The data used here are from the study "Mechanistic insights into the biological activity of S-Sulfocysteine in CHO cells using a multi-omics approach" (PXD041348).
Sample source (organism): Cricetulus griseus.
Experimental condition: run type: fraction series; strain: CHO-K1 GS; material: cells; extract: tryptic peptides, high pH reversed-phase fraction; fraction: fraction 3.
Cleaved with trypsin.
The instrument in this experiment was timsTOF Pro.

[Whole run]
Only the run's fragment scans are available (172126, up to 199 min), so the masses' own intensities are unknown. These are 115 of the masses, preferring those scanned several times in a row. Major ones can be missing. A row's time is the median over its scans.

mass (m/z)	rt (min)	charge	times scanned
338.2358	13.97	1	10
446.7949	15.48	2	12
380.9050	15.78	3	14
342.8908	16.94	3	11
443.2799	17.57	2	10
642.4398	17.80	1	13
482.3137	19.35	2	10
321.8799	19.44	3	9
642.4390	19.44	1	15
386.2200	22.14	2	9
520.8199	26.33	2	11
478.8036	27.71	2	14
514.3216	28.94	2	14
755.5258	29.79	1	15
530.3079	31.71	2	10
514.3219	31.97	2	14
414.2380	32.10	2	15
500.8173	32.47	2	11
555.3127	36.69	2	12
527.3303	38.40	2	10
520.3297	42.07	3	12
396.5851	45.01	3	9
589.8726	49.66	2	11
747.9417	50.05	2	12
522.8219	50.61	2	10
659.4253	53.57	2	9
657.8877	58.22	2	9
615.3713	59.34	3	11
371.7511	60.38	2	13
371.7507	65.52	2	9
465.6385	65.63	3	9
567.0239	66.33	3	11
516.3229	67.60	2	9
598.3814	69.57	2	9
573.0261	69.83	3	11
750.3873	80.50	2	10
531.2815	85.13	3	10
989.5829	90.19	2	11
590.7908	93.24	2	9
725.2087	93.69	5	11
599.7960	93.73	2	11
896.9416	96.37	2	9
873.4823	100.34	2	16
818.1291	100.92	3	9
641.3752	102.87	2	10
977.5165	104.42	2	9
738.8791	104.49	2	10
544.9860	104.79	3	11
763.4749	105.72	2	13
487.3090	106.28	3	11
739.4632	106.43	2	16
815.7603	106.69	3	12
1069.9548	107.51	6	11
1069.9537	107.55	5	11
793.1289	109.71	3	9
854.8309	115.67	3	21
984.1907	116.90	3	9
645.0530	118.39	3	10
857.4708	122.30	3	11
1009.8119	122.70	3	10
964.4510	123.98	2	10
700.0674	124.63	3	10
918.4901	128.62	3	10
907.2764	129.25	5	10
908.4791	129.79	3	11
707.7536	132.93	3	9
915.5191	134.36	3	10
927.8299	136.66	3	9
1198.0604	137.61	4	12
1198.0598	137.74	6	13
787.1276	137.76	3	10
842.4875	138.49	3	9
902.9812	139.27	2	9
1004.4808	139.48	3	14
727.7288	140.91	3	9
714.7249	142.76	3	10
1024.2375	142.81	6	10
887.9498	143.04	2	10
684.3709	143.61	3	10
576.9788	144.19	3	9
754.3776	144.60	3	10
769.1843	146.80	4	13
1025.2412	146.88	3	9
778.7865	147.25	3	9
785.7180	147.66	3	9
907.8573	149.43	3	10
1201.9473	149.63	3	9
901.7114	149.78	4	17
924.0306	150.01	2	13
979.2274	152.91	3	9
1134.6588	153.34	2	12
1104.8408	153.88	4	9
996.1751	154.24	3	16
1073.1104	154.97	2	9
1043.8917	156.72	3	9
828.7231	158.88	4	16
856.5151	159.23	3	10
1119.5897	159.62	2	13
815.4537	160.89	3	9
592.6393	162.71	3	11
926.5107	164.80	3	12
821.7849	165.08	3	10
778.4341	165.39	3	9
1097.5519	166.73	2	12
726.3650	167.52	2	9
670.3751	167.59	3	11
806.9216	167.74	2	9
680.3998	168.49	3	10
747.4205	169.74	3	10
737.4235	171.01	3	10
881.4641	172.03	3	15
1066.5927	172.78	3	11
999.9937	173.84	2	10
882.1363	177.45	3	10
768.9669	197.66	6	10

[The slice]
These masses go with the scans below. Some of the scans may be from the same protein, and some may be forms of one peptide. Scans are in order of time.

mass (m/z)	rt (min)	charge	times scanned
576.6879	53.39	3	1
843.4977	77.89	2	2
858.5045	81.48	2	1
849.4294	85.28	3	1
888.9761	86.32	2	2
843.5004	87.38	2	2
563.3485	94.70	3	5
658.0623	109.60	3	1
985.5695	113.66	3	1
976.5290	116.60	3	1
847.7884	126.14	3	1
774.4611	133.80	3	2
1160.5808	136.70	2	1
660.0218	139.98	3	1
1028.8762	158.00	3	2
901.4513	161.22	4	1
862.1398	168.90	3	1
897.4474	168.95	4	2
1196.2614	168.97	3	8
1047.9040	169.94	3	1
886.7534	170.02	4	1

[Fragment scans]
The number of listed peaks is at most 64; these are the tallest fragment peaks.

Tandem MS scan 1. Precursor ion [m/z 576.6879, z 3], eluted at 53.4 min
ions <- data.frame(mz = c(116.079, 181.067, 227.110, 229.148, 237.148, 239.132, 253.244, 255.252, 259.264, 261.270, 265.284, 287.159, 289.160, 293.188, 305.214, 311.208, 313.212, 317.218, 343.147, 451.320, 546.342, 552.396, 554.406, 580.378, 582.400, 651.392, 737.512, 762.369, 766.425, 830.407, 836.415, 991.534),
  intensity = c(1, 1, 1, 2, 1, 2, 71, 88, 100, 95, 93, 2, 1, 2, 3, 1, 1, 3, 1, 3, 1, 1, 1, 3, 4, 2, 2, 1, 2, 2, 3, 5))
Top hit: [TMTpro]-K[TMTpro]PQDAEK[TMTpro] (confidence 75%) or anything else (confidence 25%)
Assigned peaks: 305.214 cleaved tag, 451.320 y1, 651.392 y3, 737.512 b1, 766.425 y4, 991.534 y6

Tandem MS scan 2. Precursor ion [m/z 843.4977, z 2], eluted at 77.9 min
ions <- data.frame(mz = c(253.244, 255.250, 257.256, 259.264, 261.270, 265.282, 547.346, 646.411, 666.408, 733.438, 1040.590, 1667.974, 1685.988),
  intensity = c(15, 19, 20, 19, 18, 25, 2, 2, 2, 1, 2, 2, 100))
Top hit: [TMTpro]-ELVSSTVSGAK[TMTpro] (confidence 90%)
Assigned peaks: 547.346 b2, 646.411 b3, 666.408 y4, 733.438 b4, 1040.590 y8, 1685.988 prec

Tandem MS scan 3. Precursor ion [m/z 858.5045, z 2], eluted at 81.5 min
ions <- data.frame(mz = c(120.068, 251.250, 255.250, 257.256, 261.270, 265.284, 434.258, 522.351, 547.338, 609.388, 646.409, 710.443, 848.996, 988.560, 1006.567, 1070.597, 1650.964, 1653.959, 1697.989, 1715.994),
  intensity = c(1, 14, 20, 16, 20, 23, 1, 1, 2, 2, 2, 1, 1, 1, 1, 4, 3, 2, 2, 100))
Top hit: [TMTpro]-EIVSSSVTSAK[TMTpro] (confidence 90%)
Assigned peaks: 434.258 b1, 522.351 y2, 547.338 b2, 609.388 y3, 646.409 b3, 710.443 y4, 988.560 b7-18, 1006.567 b7, 1070.597 y8, 1715.994 prec

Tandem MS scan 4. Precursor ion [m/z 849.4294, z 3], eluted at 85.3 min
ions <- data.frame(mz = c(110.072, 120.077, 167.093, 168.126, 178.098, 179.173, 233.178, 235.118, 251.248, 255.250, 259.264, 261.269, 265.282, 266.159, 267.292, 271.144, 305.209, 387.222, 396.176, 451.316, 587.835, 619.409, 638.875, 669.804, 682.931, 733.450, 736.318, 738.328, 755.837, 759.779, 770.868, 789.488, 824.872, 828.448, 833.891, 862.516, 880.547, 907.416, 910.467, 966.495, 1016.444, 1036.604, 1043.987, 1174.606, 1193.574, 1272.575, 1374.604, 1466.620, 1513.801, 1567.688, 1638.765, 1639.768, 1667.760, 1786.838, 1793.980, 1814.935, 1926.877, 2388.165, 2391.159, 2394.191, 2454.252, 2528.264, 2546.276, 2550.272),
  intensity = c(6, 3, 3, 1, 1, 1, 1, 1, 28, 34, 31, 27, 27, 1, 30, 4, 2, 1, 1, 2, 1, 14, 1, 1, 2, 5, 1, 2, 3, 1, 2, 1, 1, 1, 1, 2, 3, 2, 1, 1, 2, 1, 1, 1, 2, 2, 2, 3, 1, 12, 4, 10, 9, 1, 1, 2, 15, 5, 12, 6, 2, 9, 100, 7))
Top hit: [TMTpro]-C[Carbamidomethyl]YVC[Carbamidomethyl]EQQTHGVFNPAK[TMTpro] (confidence 90%)
Assigned peaks: 110.072 immonium H, 451.316 y1, 619.409 y3, 733.450 y4, 755.837 b9^2, 824.872 b11-18^2, 833.891 b11^2, 907.416 b12^2, 910.467 y13^2, 1016.444 b5, 1036.604 y7, 1272.575 b7, 1513.801 y11-17, 1567.688 b10, 2546.276 prec

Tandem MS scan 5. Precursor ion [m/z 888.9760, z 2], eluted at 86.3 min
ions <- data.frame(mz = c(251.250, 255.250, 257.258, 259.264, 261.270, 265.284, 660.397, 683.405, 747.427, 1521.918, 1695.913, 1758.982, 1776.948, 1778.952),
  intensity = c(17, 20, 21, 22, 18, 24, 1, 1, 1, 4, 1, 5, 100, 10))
Top hit: [TMTpro]-GAVQSTMDMTK[TMTpro] (confidence 90%)
Assigned peaks: 660.397 b4, 683.405 y3, 747.427 b5, 1776.948 prec

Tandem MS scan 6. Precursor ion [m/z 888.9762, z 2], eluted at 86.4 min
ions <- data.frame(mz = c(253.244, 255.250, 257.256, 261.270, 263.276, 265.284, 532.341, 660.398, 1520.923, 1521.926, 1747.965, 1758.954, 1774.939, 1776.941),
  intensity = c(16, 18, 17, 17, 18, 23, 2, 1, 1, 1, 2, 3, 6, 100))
Top hit: [TMTpro]-GAVQSTMDMTK[TMTpro] (confidence 60%) or anything else (confidence 40%)
Assigned peaks: 532.341 b3, 660.398 b4, 1776.941 prec

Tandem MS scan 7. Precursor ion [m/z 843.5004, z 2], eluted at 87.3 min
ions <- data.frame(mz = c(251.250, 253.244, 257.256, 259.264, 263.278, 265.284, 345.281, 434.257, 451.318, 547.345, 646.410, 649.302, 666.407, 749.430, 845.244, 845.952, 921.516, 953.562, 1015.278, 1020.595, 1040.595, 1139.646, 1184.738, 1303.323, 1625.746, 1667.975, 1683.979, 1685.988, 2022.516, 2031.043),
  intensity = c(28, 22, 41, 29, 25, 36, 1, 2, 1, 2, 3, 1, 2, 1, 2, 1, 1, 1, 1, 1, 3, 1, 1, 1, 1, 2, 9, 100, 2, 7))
Same precursor as scan 2, but 9 min later. Recurring here: that scan's b2, b3, y4 and y8.
Top hit: [TMTpro]-ELVSSTVSGAK[TMTpro] (confidence 90%)
Assigned peaks: 434.257 b1, 451.318 y1, 547.345 b2, 646.410 b3, 666.407 y4, 921.516 b6, 953.562 y7, 1020.595 b7, 1040.595 y8, 1139.646 y9, 1685.988 prec

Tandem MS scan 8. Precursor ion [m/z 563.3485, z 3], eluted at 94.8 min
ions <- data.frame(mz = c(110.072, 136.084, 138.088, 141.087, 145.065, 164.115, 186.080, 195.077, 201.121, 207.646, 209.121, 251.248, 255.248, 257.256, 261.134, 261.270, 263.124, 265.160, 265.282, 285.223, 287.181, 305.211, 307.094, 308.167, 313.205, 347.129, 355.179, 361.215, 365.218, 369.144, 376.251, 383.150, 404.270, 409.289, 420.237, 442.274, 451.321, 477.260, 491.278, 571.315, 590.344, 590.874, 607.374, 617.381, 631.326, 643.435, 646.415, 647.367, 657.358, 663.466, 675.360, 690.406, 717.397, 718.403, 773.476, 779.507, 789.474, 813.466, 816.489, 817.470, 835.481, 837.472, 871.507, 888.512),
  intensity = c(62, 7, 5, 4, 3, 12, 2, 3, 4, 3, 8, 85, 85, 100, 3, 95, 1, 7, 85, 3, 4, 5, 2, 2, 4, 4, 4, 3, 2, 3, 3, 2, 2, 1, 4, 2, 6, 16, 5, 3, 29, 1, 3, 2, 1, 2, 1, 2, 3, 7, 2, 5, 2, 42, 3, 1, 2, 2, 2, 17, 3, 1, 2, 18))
Top hit: [TMTpro]-DGLQVAHVLK[TMTpro] (confidence 99%)
Assigned peaks: 110.072 immonium H, 305.211 cleaved tag, 420.237 b1, 451.321 y1, 477.260 b2, 590.344 b3, 663.466 y3, 690.406 a4, 718.403 b4, 789.474 a5, 817.470 b5, 888.512 b6

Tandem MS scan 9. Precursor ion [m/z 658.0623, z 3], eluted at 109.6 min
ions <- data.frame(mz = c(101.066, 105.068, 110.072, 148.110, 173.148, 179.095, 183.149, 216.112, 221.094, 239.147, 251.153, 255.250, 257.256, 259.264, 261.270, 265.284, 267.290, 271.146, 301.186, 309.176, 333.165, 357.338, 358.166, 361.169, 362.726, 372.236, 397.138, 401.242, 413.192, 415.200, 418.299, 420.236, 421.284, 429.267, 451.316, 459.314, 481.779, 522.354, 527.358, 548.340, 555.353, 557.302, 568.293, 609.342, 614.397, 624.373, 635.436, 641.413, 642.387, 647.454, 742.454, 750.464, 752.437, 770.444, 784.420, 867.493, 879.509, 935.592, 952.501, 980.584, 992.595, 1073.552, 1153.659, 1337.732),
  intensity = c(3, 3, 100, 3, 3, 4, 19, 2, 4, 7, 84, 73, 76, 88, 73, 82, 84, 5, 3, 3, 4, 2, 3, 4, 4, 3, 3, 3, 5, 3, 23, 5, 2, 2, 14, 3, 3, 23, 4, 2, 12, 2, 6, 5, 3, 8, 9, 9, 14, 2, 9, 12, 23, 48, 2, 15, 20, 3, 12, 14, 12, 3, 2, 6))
Top hit: [TMTpro]-LHSQPILEDLAK[TMTpro] (confidence 99%)
Assigned peaks: 110.072 immonium H, 418.299 b1, 451.316 y1, 481.779 b6-18^2, 522.354 y2, 527.358 a2, 555.353 b2, 568.293 int(PILED), 614.397 a3, 624.373 b3-18, 635.436 y3, 642.387 b3, 742.454 a4, 750.464 y4, 752.437 b4-18, 770.444 b4, 867.493 b5, 879.509 y5, 980.584 b6, 992.595 y6, 1337.732 b9

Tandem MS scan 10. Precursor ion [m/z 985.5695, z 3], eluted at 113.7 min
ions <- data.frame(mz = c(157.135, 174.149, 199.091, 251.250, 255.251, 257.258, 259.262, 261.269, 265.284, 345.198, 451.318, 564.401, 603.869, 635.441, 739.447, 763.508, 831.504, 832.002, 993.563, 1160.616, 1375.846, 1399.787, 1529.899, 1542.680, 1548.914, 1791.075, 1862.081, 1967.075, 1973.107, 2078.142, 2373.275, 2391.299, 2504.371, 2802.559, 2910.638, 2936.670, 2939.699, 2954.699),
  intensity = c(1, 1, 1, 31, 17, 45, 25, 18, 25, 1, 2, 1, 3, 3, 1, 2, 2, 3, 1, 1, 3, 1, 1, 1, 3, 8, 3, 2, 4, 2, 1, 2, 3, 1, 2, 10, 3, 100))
Top hit: [TMTpro]-TVK[TMTpro]GPDGLTALEATDNQAIK[TMTpro] (confidence 90%)
Assigned peaks: 451.318 y1, 564.401 y2, 603.869 b6^2, 635.441 y3, 739.447 b9^2, 763.508 y4, 831.504 b11^2, 832.002 b11^2 13C, 1160.616 b17^2, 1548.914 b10, 1791.075 b12, 1862.081 b13, 2078.142 b15, 2373.275 b18-18, 2391.299 b18, 2504.371 b19, 2954.699 prec

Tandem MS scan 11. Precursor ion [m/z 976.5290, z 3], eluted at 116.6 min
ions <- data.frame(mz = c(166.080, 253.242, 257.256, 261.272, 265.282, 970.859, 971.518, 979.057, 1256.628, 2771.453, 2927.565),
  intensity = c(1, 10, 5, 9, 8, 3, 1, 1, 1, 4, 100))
Top hit: unidentified

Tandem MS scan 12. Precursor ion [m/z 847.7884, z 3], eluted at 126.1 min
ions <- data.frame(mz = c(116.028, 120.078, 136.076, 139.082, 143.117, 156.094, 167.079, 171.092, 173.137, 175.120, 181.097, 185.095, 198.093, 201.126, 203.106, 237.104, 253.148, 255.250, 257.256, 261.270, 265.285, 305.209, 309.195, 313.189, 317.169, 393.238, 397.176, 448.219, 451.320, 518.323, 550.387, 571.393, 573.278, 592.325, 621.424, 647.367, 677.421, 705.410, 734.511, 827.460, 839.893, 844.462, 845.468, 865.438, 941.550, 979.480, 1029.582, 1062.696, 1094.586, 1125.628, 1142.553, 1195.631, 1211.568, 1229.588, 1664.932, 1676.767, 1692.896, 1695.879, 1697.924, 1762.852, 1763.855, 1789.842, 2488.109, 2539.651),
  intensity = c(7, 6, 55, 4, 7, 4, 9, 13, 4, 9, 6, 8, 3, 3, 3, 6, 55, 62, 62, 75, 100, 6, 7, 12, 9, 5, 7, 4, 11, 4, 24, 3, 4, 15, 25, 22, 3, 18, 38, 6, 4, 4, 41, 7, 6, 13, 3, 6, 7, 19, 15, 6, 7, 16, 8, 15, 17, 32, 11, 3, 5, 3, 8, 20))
Top hit: [TMTpro]-GTEIC[Carbamidomethyl]NYSYSNTILAVK[TMTpro] (confidence 99%)
Assigned peaks: 136.076 immonium Y, 451.320 y1, 550.387 y2, 592.325 b3, 621.424 y3, 705.410 b4, 734.511 y4, 865.438 b5, 979.480 b6, 1062.696 y7, 1142.553 b7, 1211.568 b8-18, 1229.588 b8, 1676.767 b12-18, 1789.842 b13-18

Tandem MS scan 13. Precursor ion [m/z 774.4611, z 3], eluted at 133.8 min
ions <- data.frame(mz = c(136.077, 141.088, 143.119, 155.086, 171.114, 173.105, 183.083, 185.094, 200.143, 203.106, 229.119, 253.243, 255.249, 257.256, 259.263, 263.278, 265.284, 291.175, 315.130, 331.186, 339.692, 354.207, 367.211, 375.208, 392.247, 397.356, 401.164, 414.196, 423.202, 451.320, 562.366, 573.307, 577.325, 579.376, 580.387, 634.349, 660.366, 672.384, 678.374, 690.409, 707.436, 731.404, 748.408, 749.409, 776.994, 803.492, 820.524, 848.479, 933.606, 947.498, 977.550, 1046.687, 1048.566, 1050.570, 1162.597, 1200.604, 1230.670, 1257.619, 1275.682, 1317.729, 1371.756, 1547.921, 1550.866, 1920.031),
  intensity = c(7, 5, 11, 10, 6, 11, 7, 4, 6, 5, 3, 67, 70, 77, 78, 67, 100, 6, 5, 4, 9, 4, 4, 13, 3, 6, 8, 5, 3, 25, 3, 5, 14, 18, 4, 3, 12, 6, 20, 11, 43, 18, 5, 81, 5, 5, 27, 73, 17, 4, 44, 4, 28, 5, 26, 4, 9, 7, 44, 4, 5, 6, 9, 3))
Top hit: [TMTpro]-SNATAVEANILLLQQK[TMTpro] (confidence 99%)
Assigned peaks: 315.130 int(EAN), 392.247 b1, 414.196 int(VEAN), 451.320 y1, 577.325 b3, 579.376 y2, 580.387 y7^2, 660.366 b4-18, 678.374 b4, 690.409 y3-17, 707.436 y3, 731.404 b5-18, 749.409 b5, 803.492 y4-17, 820.524 y4, 848.479 b6, 933.606 y5, 1046.687 y6, 1048.566 b8, 1162.597 b9, 1275.682 b10, 1371.756 b11-17

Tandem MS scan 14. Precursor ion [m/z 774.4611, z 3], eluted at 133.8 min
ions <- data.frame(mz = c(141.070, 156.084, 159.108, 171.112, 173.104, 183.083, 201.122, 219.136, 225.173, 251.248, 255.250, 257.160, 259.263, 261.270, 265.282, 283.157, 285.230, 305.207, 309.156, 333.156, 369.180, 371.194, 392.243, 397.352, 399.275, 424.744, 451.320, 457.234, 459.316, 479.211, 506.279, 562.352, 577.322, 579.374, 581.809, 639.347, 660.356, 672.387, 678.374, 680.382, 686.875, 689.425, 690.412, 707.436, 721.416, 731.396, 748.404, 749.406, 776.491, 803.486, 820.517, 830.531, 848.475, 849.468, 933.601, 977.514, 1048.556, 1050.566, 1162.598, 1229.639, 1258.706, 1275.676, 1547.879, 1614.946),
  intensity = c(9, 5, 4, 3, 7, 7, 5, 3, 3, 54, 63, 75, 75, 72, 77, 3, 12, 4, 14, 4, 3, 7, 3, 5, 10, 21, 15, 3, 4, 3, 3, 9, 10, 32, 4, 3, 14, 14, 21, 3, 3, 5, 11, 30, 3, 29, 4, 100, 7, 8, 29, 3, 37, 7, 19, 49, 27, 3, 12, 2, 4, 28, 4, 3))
The same precursor as scan 13 and at about the same time. Shared peaks include scan 13's b8, b9, b10, y1, y2, y3, y4 and y5.
Top hit: [TMTpro]-SNATAVEANILLLQQK[TMTpro] (confidence 99%)
Assigned peaks: 171.112 int(AV), 392.243 b1, 451.320 y1, 506.279 b2, 562.352 y2-17, 577.322 b3, 579.374 y2, 660.356 b4-18, 678.374 b4, 689.425 y3-18, 690.412 y3-17, 707.436 y3, 721.416 a5, 731.396 b5-18, 749.406 b5, 803.486 y4-17, 820.517 y4, 848.475 b6, 933.601 y5, 977.514 b7, 1048.556 b8, 1162.598 b9, 1275.676 b10, 1614.946 b13

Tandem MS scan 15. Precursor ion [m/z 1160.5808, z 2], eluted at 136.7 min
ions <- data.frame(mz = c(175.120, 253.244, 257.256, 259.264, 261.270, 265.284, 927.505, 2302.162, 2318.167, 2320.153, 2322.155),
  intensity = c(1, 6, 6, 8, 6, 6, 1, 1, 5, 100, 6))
Top hit: [TMTpro]-ASTSYLPSQVTEMFNQGR (confidence 60%) or anything else (confidence 40%)
Assigned peaks: 175.120 y1, 927.505 b6, 2320.153 prec

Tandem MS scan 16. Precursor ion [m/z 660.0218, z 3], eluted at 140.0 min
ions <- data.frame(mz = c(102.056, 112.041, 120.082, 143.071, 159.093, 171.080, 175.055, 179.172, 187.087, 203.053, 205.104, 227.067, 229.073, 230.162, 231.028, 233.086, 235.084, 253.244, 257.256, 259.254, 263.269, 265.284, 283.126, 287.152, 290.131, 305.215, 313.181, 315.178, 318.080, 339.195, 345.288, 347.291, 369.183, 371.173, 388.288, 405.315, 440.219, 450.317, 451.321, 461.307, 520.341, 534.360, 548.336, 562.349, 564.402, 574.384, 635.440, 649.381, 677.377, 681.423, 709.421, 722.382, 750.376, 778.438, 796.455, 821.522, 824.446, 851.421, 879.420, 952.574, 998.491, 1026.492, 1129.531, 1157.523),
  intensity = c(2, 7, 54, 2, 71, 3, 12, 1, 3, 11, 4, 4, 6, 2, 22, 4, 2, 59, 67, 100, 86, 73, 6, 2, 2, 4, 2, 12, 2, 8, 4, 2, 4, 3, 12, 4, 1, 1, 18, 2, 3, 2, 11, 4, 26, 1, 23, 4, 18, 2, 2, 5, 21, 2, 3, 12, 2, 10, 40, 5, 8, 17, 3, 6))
Top hit: [Acetyl]-C[Carbamidomethyl]DK[TMTpro]EFMWALK[TMTpro] (confidence 99%)
Assigned peaks: 102.056 immonium E, 120.082 immonium F, 159.093 immonium W, 175.055 a1, 305.215 cleaved tag, 318.080 b2, 440.219 b4^2, 451.321 y1, 564.402 y2, 635.440 y3, 677.377 int(DK[TMTpro]E), 709.421 int(K[TMTpro]EF), 722.382 a3, 750.376 b3, 821.522 y4, 824.446 int(DK[TMTpro]EF), 851.421 a4, 879.420 b4, 952.574 y5, 998.491 a5, 1026.492 b5, 1129.531 a6, 1157.523 b6

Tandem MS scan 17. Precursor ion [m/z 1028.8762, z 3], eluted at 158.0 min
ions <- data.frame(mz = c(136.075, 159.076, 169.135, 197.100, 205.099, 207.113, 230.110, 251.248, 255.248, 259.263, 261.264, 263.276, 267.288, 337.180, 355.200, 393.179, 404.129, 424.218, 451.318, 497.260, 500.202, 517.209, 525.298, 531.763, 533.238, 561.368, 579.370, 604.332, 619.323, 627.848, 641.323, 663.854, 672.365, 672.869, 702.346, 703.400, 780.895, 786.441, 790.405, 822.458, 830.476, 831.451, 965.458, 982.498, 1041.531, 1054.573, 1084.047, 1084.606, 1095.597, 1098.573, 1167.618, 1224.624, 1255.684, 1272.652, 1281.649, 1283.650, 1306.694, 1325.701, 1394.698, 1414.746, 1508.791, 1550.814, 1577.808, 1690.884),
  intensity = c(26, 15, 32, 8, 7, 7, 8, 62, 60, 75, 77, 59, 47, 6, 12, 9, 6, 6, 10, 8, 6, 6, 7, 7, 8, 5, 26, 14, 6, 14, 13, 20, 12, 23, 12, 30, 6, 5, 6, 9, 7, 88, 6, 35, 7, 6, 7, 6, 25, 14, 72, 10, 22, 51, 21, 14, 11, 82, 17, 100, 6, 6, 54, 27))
Top hit: [TMTpro]-SPDVQPVSASAAYILGEIC[Carbamidomethyl]QDQK[TMTpro] (confidence 99%)
Assigned peaks: 136.075 immonium Y, 159.076 int(SA), 393.179 int(SAAY), 451.318 y1, 517.209 int(IC[Carbamidomethyl]QD), 561.368 y2-18, 579.370 y2, 604.332 b3, 641.323 y8^2, 703.400 b4, 822.458 y4, 831.451 b5, 965.458 y5-17, 982.498 y5, 1095.597 y6, 1167.618 b9-18, 1224.624 y7, 1272.652 b10, 1281.649 y8, 1325.701 b11-18, 1414.746 b12, 1577.808 b13, 1690.884 b14

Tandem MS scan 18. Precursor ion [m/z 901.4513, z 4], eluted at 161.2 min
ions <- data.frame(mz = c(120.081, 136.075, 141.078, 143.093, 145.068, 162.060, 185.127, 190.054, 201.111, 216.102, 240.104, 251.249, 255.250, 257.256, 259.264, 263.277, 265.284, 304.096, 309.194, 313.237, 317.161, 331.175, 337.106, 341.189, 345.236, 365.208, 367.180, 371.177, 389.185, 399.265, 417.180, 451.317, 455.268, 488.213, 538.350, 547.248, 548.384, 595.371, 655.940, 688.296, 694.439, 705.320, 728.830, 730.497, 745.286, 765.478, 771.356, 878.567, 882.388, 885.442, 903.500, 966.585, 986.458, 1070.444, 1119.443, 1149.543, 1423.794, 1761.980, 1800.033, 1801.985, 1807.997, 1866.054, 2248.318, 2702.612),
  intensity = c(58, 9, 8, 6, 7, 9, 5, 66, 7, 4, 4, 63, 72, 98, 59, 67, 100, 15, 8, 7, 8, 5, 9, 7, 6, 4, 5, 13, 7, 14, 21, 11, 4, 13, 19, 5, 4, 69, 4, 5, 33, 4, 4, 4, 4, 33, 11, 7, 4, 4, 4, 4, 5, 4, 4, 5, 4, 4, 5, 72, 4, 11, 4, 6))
Top hit: [Acetyl]-M[Oxidation]NLASQSGEAGAGQLLFANFNQDNTSLAVGSK[TMTpro] (confidence 90%)
Assigned peaks: 120.081 immonium F, 162.060 a1, 190.054 b1, 304.096 b2, 389.185 a3, 417.180 b3, 451.317 y1, 488.213 b4, 538.350 y2, 595.371 y3, 694.439 y4, 765.478 y5, 878.567 y6, 885.442 prec-64^4, 1423.794 y11

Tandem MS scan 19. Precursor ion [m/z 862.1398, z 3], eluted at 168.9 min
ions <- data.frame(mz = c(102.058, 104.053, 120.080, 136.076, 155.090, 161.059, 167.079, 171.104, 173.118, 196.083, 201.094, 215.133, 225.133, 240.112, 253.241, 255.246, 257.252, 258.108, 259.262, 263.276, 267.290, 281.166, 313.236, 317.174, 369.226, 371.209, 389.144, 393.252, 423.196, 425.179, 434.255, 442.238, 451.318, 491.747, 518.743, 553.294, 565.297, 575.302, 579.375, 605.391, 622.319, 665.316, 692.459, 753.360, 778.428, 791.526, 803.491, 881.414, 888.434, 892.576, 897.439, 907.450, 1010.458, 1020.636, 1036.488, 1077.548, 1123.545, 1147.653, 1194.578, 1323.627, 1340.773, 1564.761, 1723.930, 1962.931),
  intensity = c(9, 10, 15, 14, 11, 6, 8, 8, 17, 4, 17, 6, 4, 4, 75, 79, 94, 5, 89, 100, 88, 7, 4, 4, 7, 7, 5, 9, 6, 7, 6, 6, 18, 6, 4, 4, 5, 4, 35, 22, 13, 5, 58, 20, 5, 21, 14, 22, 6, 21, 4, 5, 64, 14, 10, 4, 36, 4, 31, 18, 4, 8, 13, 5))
Top hit: [TMTpro]-EMGMQELAEQLQTVIQK[TMTpro] (confidence 99%)
Assigned peaks: 104.053 immonium M, 434.255 b1, 451.318 y1, 565.297 b2, 579.375 y2, 622.319 b3, 692.459 y3, 753.360 b4, 791.526 y4, 881.414 b5, 892.576 y5, 1010.458 b6, 1020.636 y6, 1123.545 b7, 1194.578 b8, 1323.627 b9, 1564.761 b11

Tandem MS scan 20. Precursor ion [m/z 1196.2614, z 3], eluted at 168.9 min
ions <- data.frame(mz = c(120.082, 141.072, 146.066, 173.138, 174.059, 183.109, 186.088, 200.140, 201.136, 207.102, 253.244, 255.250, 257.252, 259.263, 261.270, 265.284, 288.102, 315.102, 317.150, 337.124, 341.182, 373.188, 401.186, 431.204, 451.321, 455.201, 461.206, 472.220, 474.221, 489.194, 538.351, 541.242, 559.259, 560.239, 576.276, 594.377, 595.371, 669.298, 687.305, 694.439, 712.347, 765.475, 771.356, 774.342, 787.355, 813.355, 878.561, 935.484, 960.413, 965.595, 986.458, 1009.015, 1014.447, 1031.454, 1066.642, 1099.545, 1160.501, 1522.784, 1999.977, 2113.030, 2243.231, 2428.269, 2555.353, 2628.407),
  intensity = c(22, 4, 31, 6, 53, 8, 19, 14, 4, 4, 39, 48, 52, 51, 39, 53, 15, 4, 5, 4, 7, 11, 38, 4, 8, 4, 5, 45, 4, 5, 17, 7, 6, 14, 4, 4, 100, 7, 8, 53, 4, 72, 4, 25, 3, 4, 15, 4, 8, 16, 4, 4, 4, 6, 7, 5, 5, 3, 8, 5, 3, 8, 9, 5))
Against scan 18, this peptide measures about 16.01 Da lighter. The peaks in common include that scan's y1, y2, y3, y4, y5 and y6.
Top hit: [Acetyl]-MNLASQSGEAGAGQLLFANFNQDNTSLAVGSK[TMTpro] (confidence 99%)
Assigned peaks: 120.082 immonium F, 146.066 a1, 174.059 b1, 186.088 int(GQ), 288.102 b2, 373.188 a3, 401.186 b3, 451.321 y1, 455.201 b4-17, 472.220 b4, 538.351 y2, 541.242 b5-18, 559.259 b5, 595.371 y3, 669.298 b6-18, 687.305 b6, 694.439 y4, 765.475 y5, 774.342 b7, 813.355 b8-18, 878.561 y6, 935.484 y15^2, 960.413 b9, 965.595 y7, 1009.015 y16^2, 1031.454 b10, 1066.642 y8, 1999.977 y16-17, 2243.231 y18, 2428.269 y20

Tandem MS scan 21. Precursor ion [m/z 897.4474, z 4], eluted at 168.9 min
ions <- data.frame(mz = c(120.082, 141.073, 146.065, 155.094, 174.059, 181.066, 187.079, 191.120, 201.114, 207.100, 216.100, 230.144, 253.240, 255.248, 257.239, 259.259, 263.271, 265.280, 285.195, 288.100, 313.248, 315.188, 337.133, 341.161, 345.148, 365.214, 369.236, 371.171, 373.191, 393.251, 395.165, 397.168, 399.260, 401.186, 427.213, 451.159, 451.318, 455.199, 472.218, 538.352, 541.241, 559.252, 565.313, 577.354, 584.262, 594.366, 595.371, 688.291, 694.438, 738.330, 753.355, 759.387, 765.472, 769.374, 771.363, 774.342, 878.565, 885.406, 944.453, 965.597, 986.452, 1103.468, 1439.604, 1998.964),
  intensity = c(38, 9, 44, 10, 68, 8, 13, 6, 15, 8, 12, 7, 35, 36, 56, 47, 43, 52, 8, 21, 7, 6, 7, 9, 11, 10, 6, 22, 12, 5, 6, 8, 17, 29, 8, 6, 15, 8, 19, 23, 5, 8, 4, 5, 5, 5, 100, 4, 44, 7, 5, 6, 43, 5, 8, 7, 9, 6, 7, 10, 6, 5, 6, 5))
Same neutral mass as scan 20, at another charge and at about the same time. Recurring here: scan 20's b7, y1, y2, y3, y4, y5, y6 and y7.
Top hit: [Acetyl]-MNLASQSGEAGAGQLLFANFNQDNTSLAVGSK[TMTpro] (confidence 90%)
Assigned peaks: 120.082 immonium F, 146.065 a1, 174.059 b1, 288.100 b2, 373.191 a3, 401.186 b3, 451.318 y1, 455.199 b4-17, 472.218 b4, 538.352 y2, 541.241 b5-18, 559.252 b5, 577.354 y3-18, 595.371 y3, 694.438 y4, 765.472 y5, 774.342 b7, 878.565 y6, 965.597 y7

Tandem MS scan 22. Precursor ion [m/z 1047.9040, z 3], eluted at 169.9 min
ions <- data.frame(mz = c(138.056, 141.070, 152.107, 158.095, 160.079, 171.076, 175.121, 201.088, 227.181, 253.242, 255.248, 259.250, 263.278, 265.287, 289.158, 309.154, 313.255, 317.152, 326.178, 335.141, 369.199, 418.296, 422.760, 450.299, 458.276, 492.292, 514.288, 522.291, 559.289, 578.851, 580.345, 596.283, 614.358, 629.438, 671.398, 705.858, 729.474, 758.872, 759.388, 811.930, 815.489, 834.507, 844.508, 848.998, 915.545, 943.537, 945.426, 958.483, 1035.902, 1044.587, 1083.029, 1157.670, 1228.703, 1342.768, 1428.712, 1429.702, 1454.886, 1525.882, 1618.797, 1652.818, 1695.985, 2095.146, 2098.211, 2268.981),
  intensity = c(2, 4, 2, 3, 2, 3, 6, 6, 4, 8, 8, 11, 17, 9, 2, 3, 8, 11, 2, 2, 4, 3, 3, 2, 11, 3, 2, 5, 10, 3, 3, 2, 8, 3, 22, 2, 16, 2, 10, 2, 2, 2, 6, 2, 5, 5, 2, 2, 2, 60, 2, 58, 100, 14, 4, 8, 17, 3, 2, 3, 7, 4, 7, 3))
Top hit: [TMTpro]-LPLTDAELALIATSPEGSDLASLQQQR (confidence 90%)
Assigned peaks: 158.095 y1-17, 175.121 y1, 201.088 int(AE), 418.296 b1, 559.289 y4, 705.858 y13-18^2, 729.474 b4, 844.508 b5, 915.545 b6, 943.537 y8, 1044.587 b7, 1157.670 b8, 1228.703 b9, 1428.712 y13, 1454.886 b11, 1695.985 b14-18

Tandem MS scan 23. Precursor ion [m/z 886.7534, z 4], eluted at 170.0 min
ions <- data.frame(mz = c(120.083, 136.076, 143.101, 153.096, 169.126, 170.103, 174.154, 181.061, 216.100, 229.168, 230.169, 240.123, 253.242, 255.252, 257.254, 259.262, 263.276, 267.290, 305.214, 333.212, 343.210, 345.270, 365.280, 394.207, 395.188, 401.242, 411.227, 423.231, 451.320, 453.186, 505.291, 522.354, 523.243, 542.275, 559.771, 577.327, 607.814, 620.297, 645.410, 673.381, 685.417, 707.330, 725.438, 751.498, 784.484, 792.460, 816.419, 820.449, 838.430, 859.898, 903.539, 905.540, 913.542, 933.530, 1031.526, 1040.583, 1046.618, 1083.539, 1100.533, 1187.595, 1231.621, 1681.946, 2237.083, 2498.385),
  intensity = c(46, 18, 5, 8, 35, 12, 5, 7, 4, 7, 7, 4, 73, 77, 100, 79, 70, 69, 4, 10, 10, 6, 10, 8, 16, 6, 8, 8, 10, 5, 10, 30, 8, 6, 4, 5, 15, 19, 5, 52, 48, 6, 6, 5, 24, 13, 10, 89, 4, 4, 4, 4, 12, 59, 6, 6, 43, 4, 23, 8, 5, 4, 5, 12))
Top hit: [TMTpro]-AEPAFILPPQAPEPVNTSILLQEVYAK[TMTpro] (confidence 90%)
Assigned peaks: 120.083 immonium F, 136.076 immonium Y, 305.214 cleaved tag, 343.210 y3^2, 394.207 int(PPQA), 395.188 int(APEP), 451.320 y1, 505.291 b2, 522.354 y2, 620.297 int(PPQAPE), 673.381 b4, 685.417 y3, 725.438 y10-18^2, 784.484 y4, 820.449 b5, 905.540 a6, 933.530 b6, 1046.618 b7, 2498.385 y20

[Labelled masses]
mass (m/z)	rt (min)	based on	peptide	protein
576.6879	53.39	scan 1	[TMTpro]-K[TMTpro]PQDAEK[TMTpro] (uncertain)	Perilipin (A0A061I1Y6), if the peptide is right
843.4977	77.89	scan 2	[TMTpro]-ELVSSTVSGAK[TMTpro]	Perilipin (A0A061I1Y6)
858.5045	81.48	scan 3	[TMTpro]-EIVSSSVTSAK[TMTpro]	Perilipin (A0A061I1Y6)
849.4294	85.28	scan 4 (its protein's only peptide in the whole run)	[TMTpro]-C[Carbamidomethyl]YVC[Carbamidomethyl]EQQTHGVFNPAK[TMTpro]	E3 ubiquitin-protein ligase RNF113A (G3HNI2) (rests on one peptide)
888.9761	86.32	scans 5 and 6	[TMTpro]-GAVQSTMDMTK[TMTpro]	Perilipin (A0A061I1Y6)
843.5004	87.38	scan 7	[TMTpro]-ELVSSTVSGAK[TMTpro]	Perilipin (A0A061I1Y6)
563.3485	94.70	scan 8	[TMTpro]-DGLQVAHVLK[TMTpro]	DNA-directed RNA polymerase (G3HF40)
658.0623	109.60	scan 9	[TMTpro]-LHSQPILEDLAK[TMTpro]	DNA-directed RNA polymerase (G3HF40)
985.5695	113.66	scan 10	[TMTpro]-TVK[TMTpro]GPDGLTALEATDNQAIK[TMTpro]	Mtpn
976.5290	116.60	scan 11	unlabelled	-
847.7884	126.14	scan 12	[TMTpro]-GTEIC[Carbamidomethyl]NYSYSNTILAVK[TMTpro]	Wipi2
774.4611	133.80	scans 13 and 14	[TMTpro]-SNATAVEANILLLQQK[TMTpro]	DNA-directed RNA polymerase (G3HF40)
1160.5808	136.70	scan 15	[TMTpro]-ASTSYLPSQVTEMFNQGR (uncertain)	Wipi2, if the peptide is right
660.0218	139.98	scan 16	[Acetyl]-C[Carbamidomethyl]DK[TMTpro]EFMWALK[TMTpro]	Mtpn
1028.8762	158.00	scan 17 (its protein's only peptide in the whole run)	[TMTpro]-SPDVQPVSASAAYILGEIC[Carbamidomethyl]QDQK[TMTpro]	Rasa2 (rests on one peptide)
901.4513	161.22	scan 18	[Acetyl]-M[Oxidation]NLASQSGEAGAGQLLFANFNQDNTSLAVGSK[TMTpro]	Wipi2
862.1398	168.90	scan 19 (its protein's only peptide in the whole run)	[TMTpro]-EMGMQELAEQLQTVIQK[TMTpro]	Apoptosis-associated speck-like protein containing a CARD (A0A061IB78) (rests on one peptide)
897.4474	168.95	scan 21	[Acetyl]-MNLASQSGEAGAGQLLFANFNQDNTSLAVGSK[TMTpro]	Wipi2
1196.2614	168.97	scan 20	[Acetyl]-MNLASQSGEAGAGQLLFANFNQDNTSLAVGSK[TMTpro]	Wipi2
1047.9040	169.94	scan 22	[TMTpro]-LPLTDAELALIATSPEGSDLASLQQQR	Perilipin (A0A061I1Y6)
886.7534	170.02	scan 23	[TMTpro]-AEPAFILPPQAPEPVNTSILLQEVYAK[TMTpro]	DNA-directed RNA polymerase (G3HF40)

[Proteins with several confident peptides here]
- Scans 2, 3, 5, 7 and 22: 4 peptides of Perilipin (H671_5g15172, A0A061I1Y6). These scans cover residues 149-170, 186-196 and 234-260 of its 466 residues. Scans 1 and 6 may belong here too.
- Scans 8, 9, 13, 14 and 23: 4 peptides of DNA-directed RNA polymerase (I79_009193, G3HF40). These scans cover residues 178-193, 322-348, 941-950 and 1171-1182 of its 1232 residues.
- Scans 10 and 16: 2 peptides of Myotrophin (Mtpn, A0A8C2QDS1). These scans cover residues 2-11 and 95-114 of its 118 residues.
- Scans 12, 18, 20 and 21: 2 peptides of WD repeat domain phosphoinositide-interacting protein 2 (Wipi2, G3GVD7). These scans cover residues 1-32 and 89-105 of its 445 residues. Scan 15 may belong here too.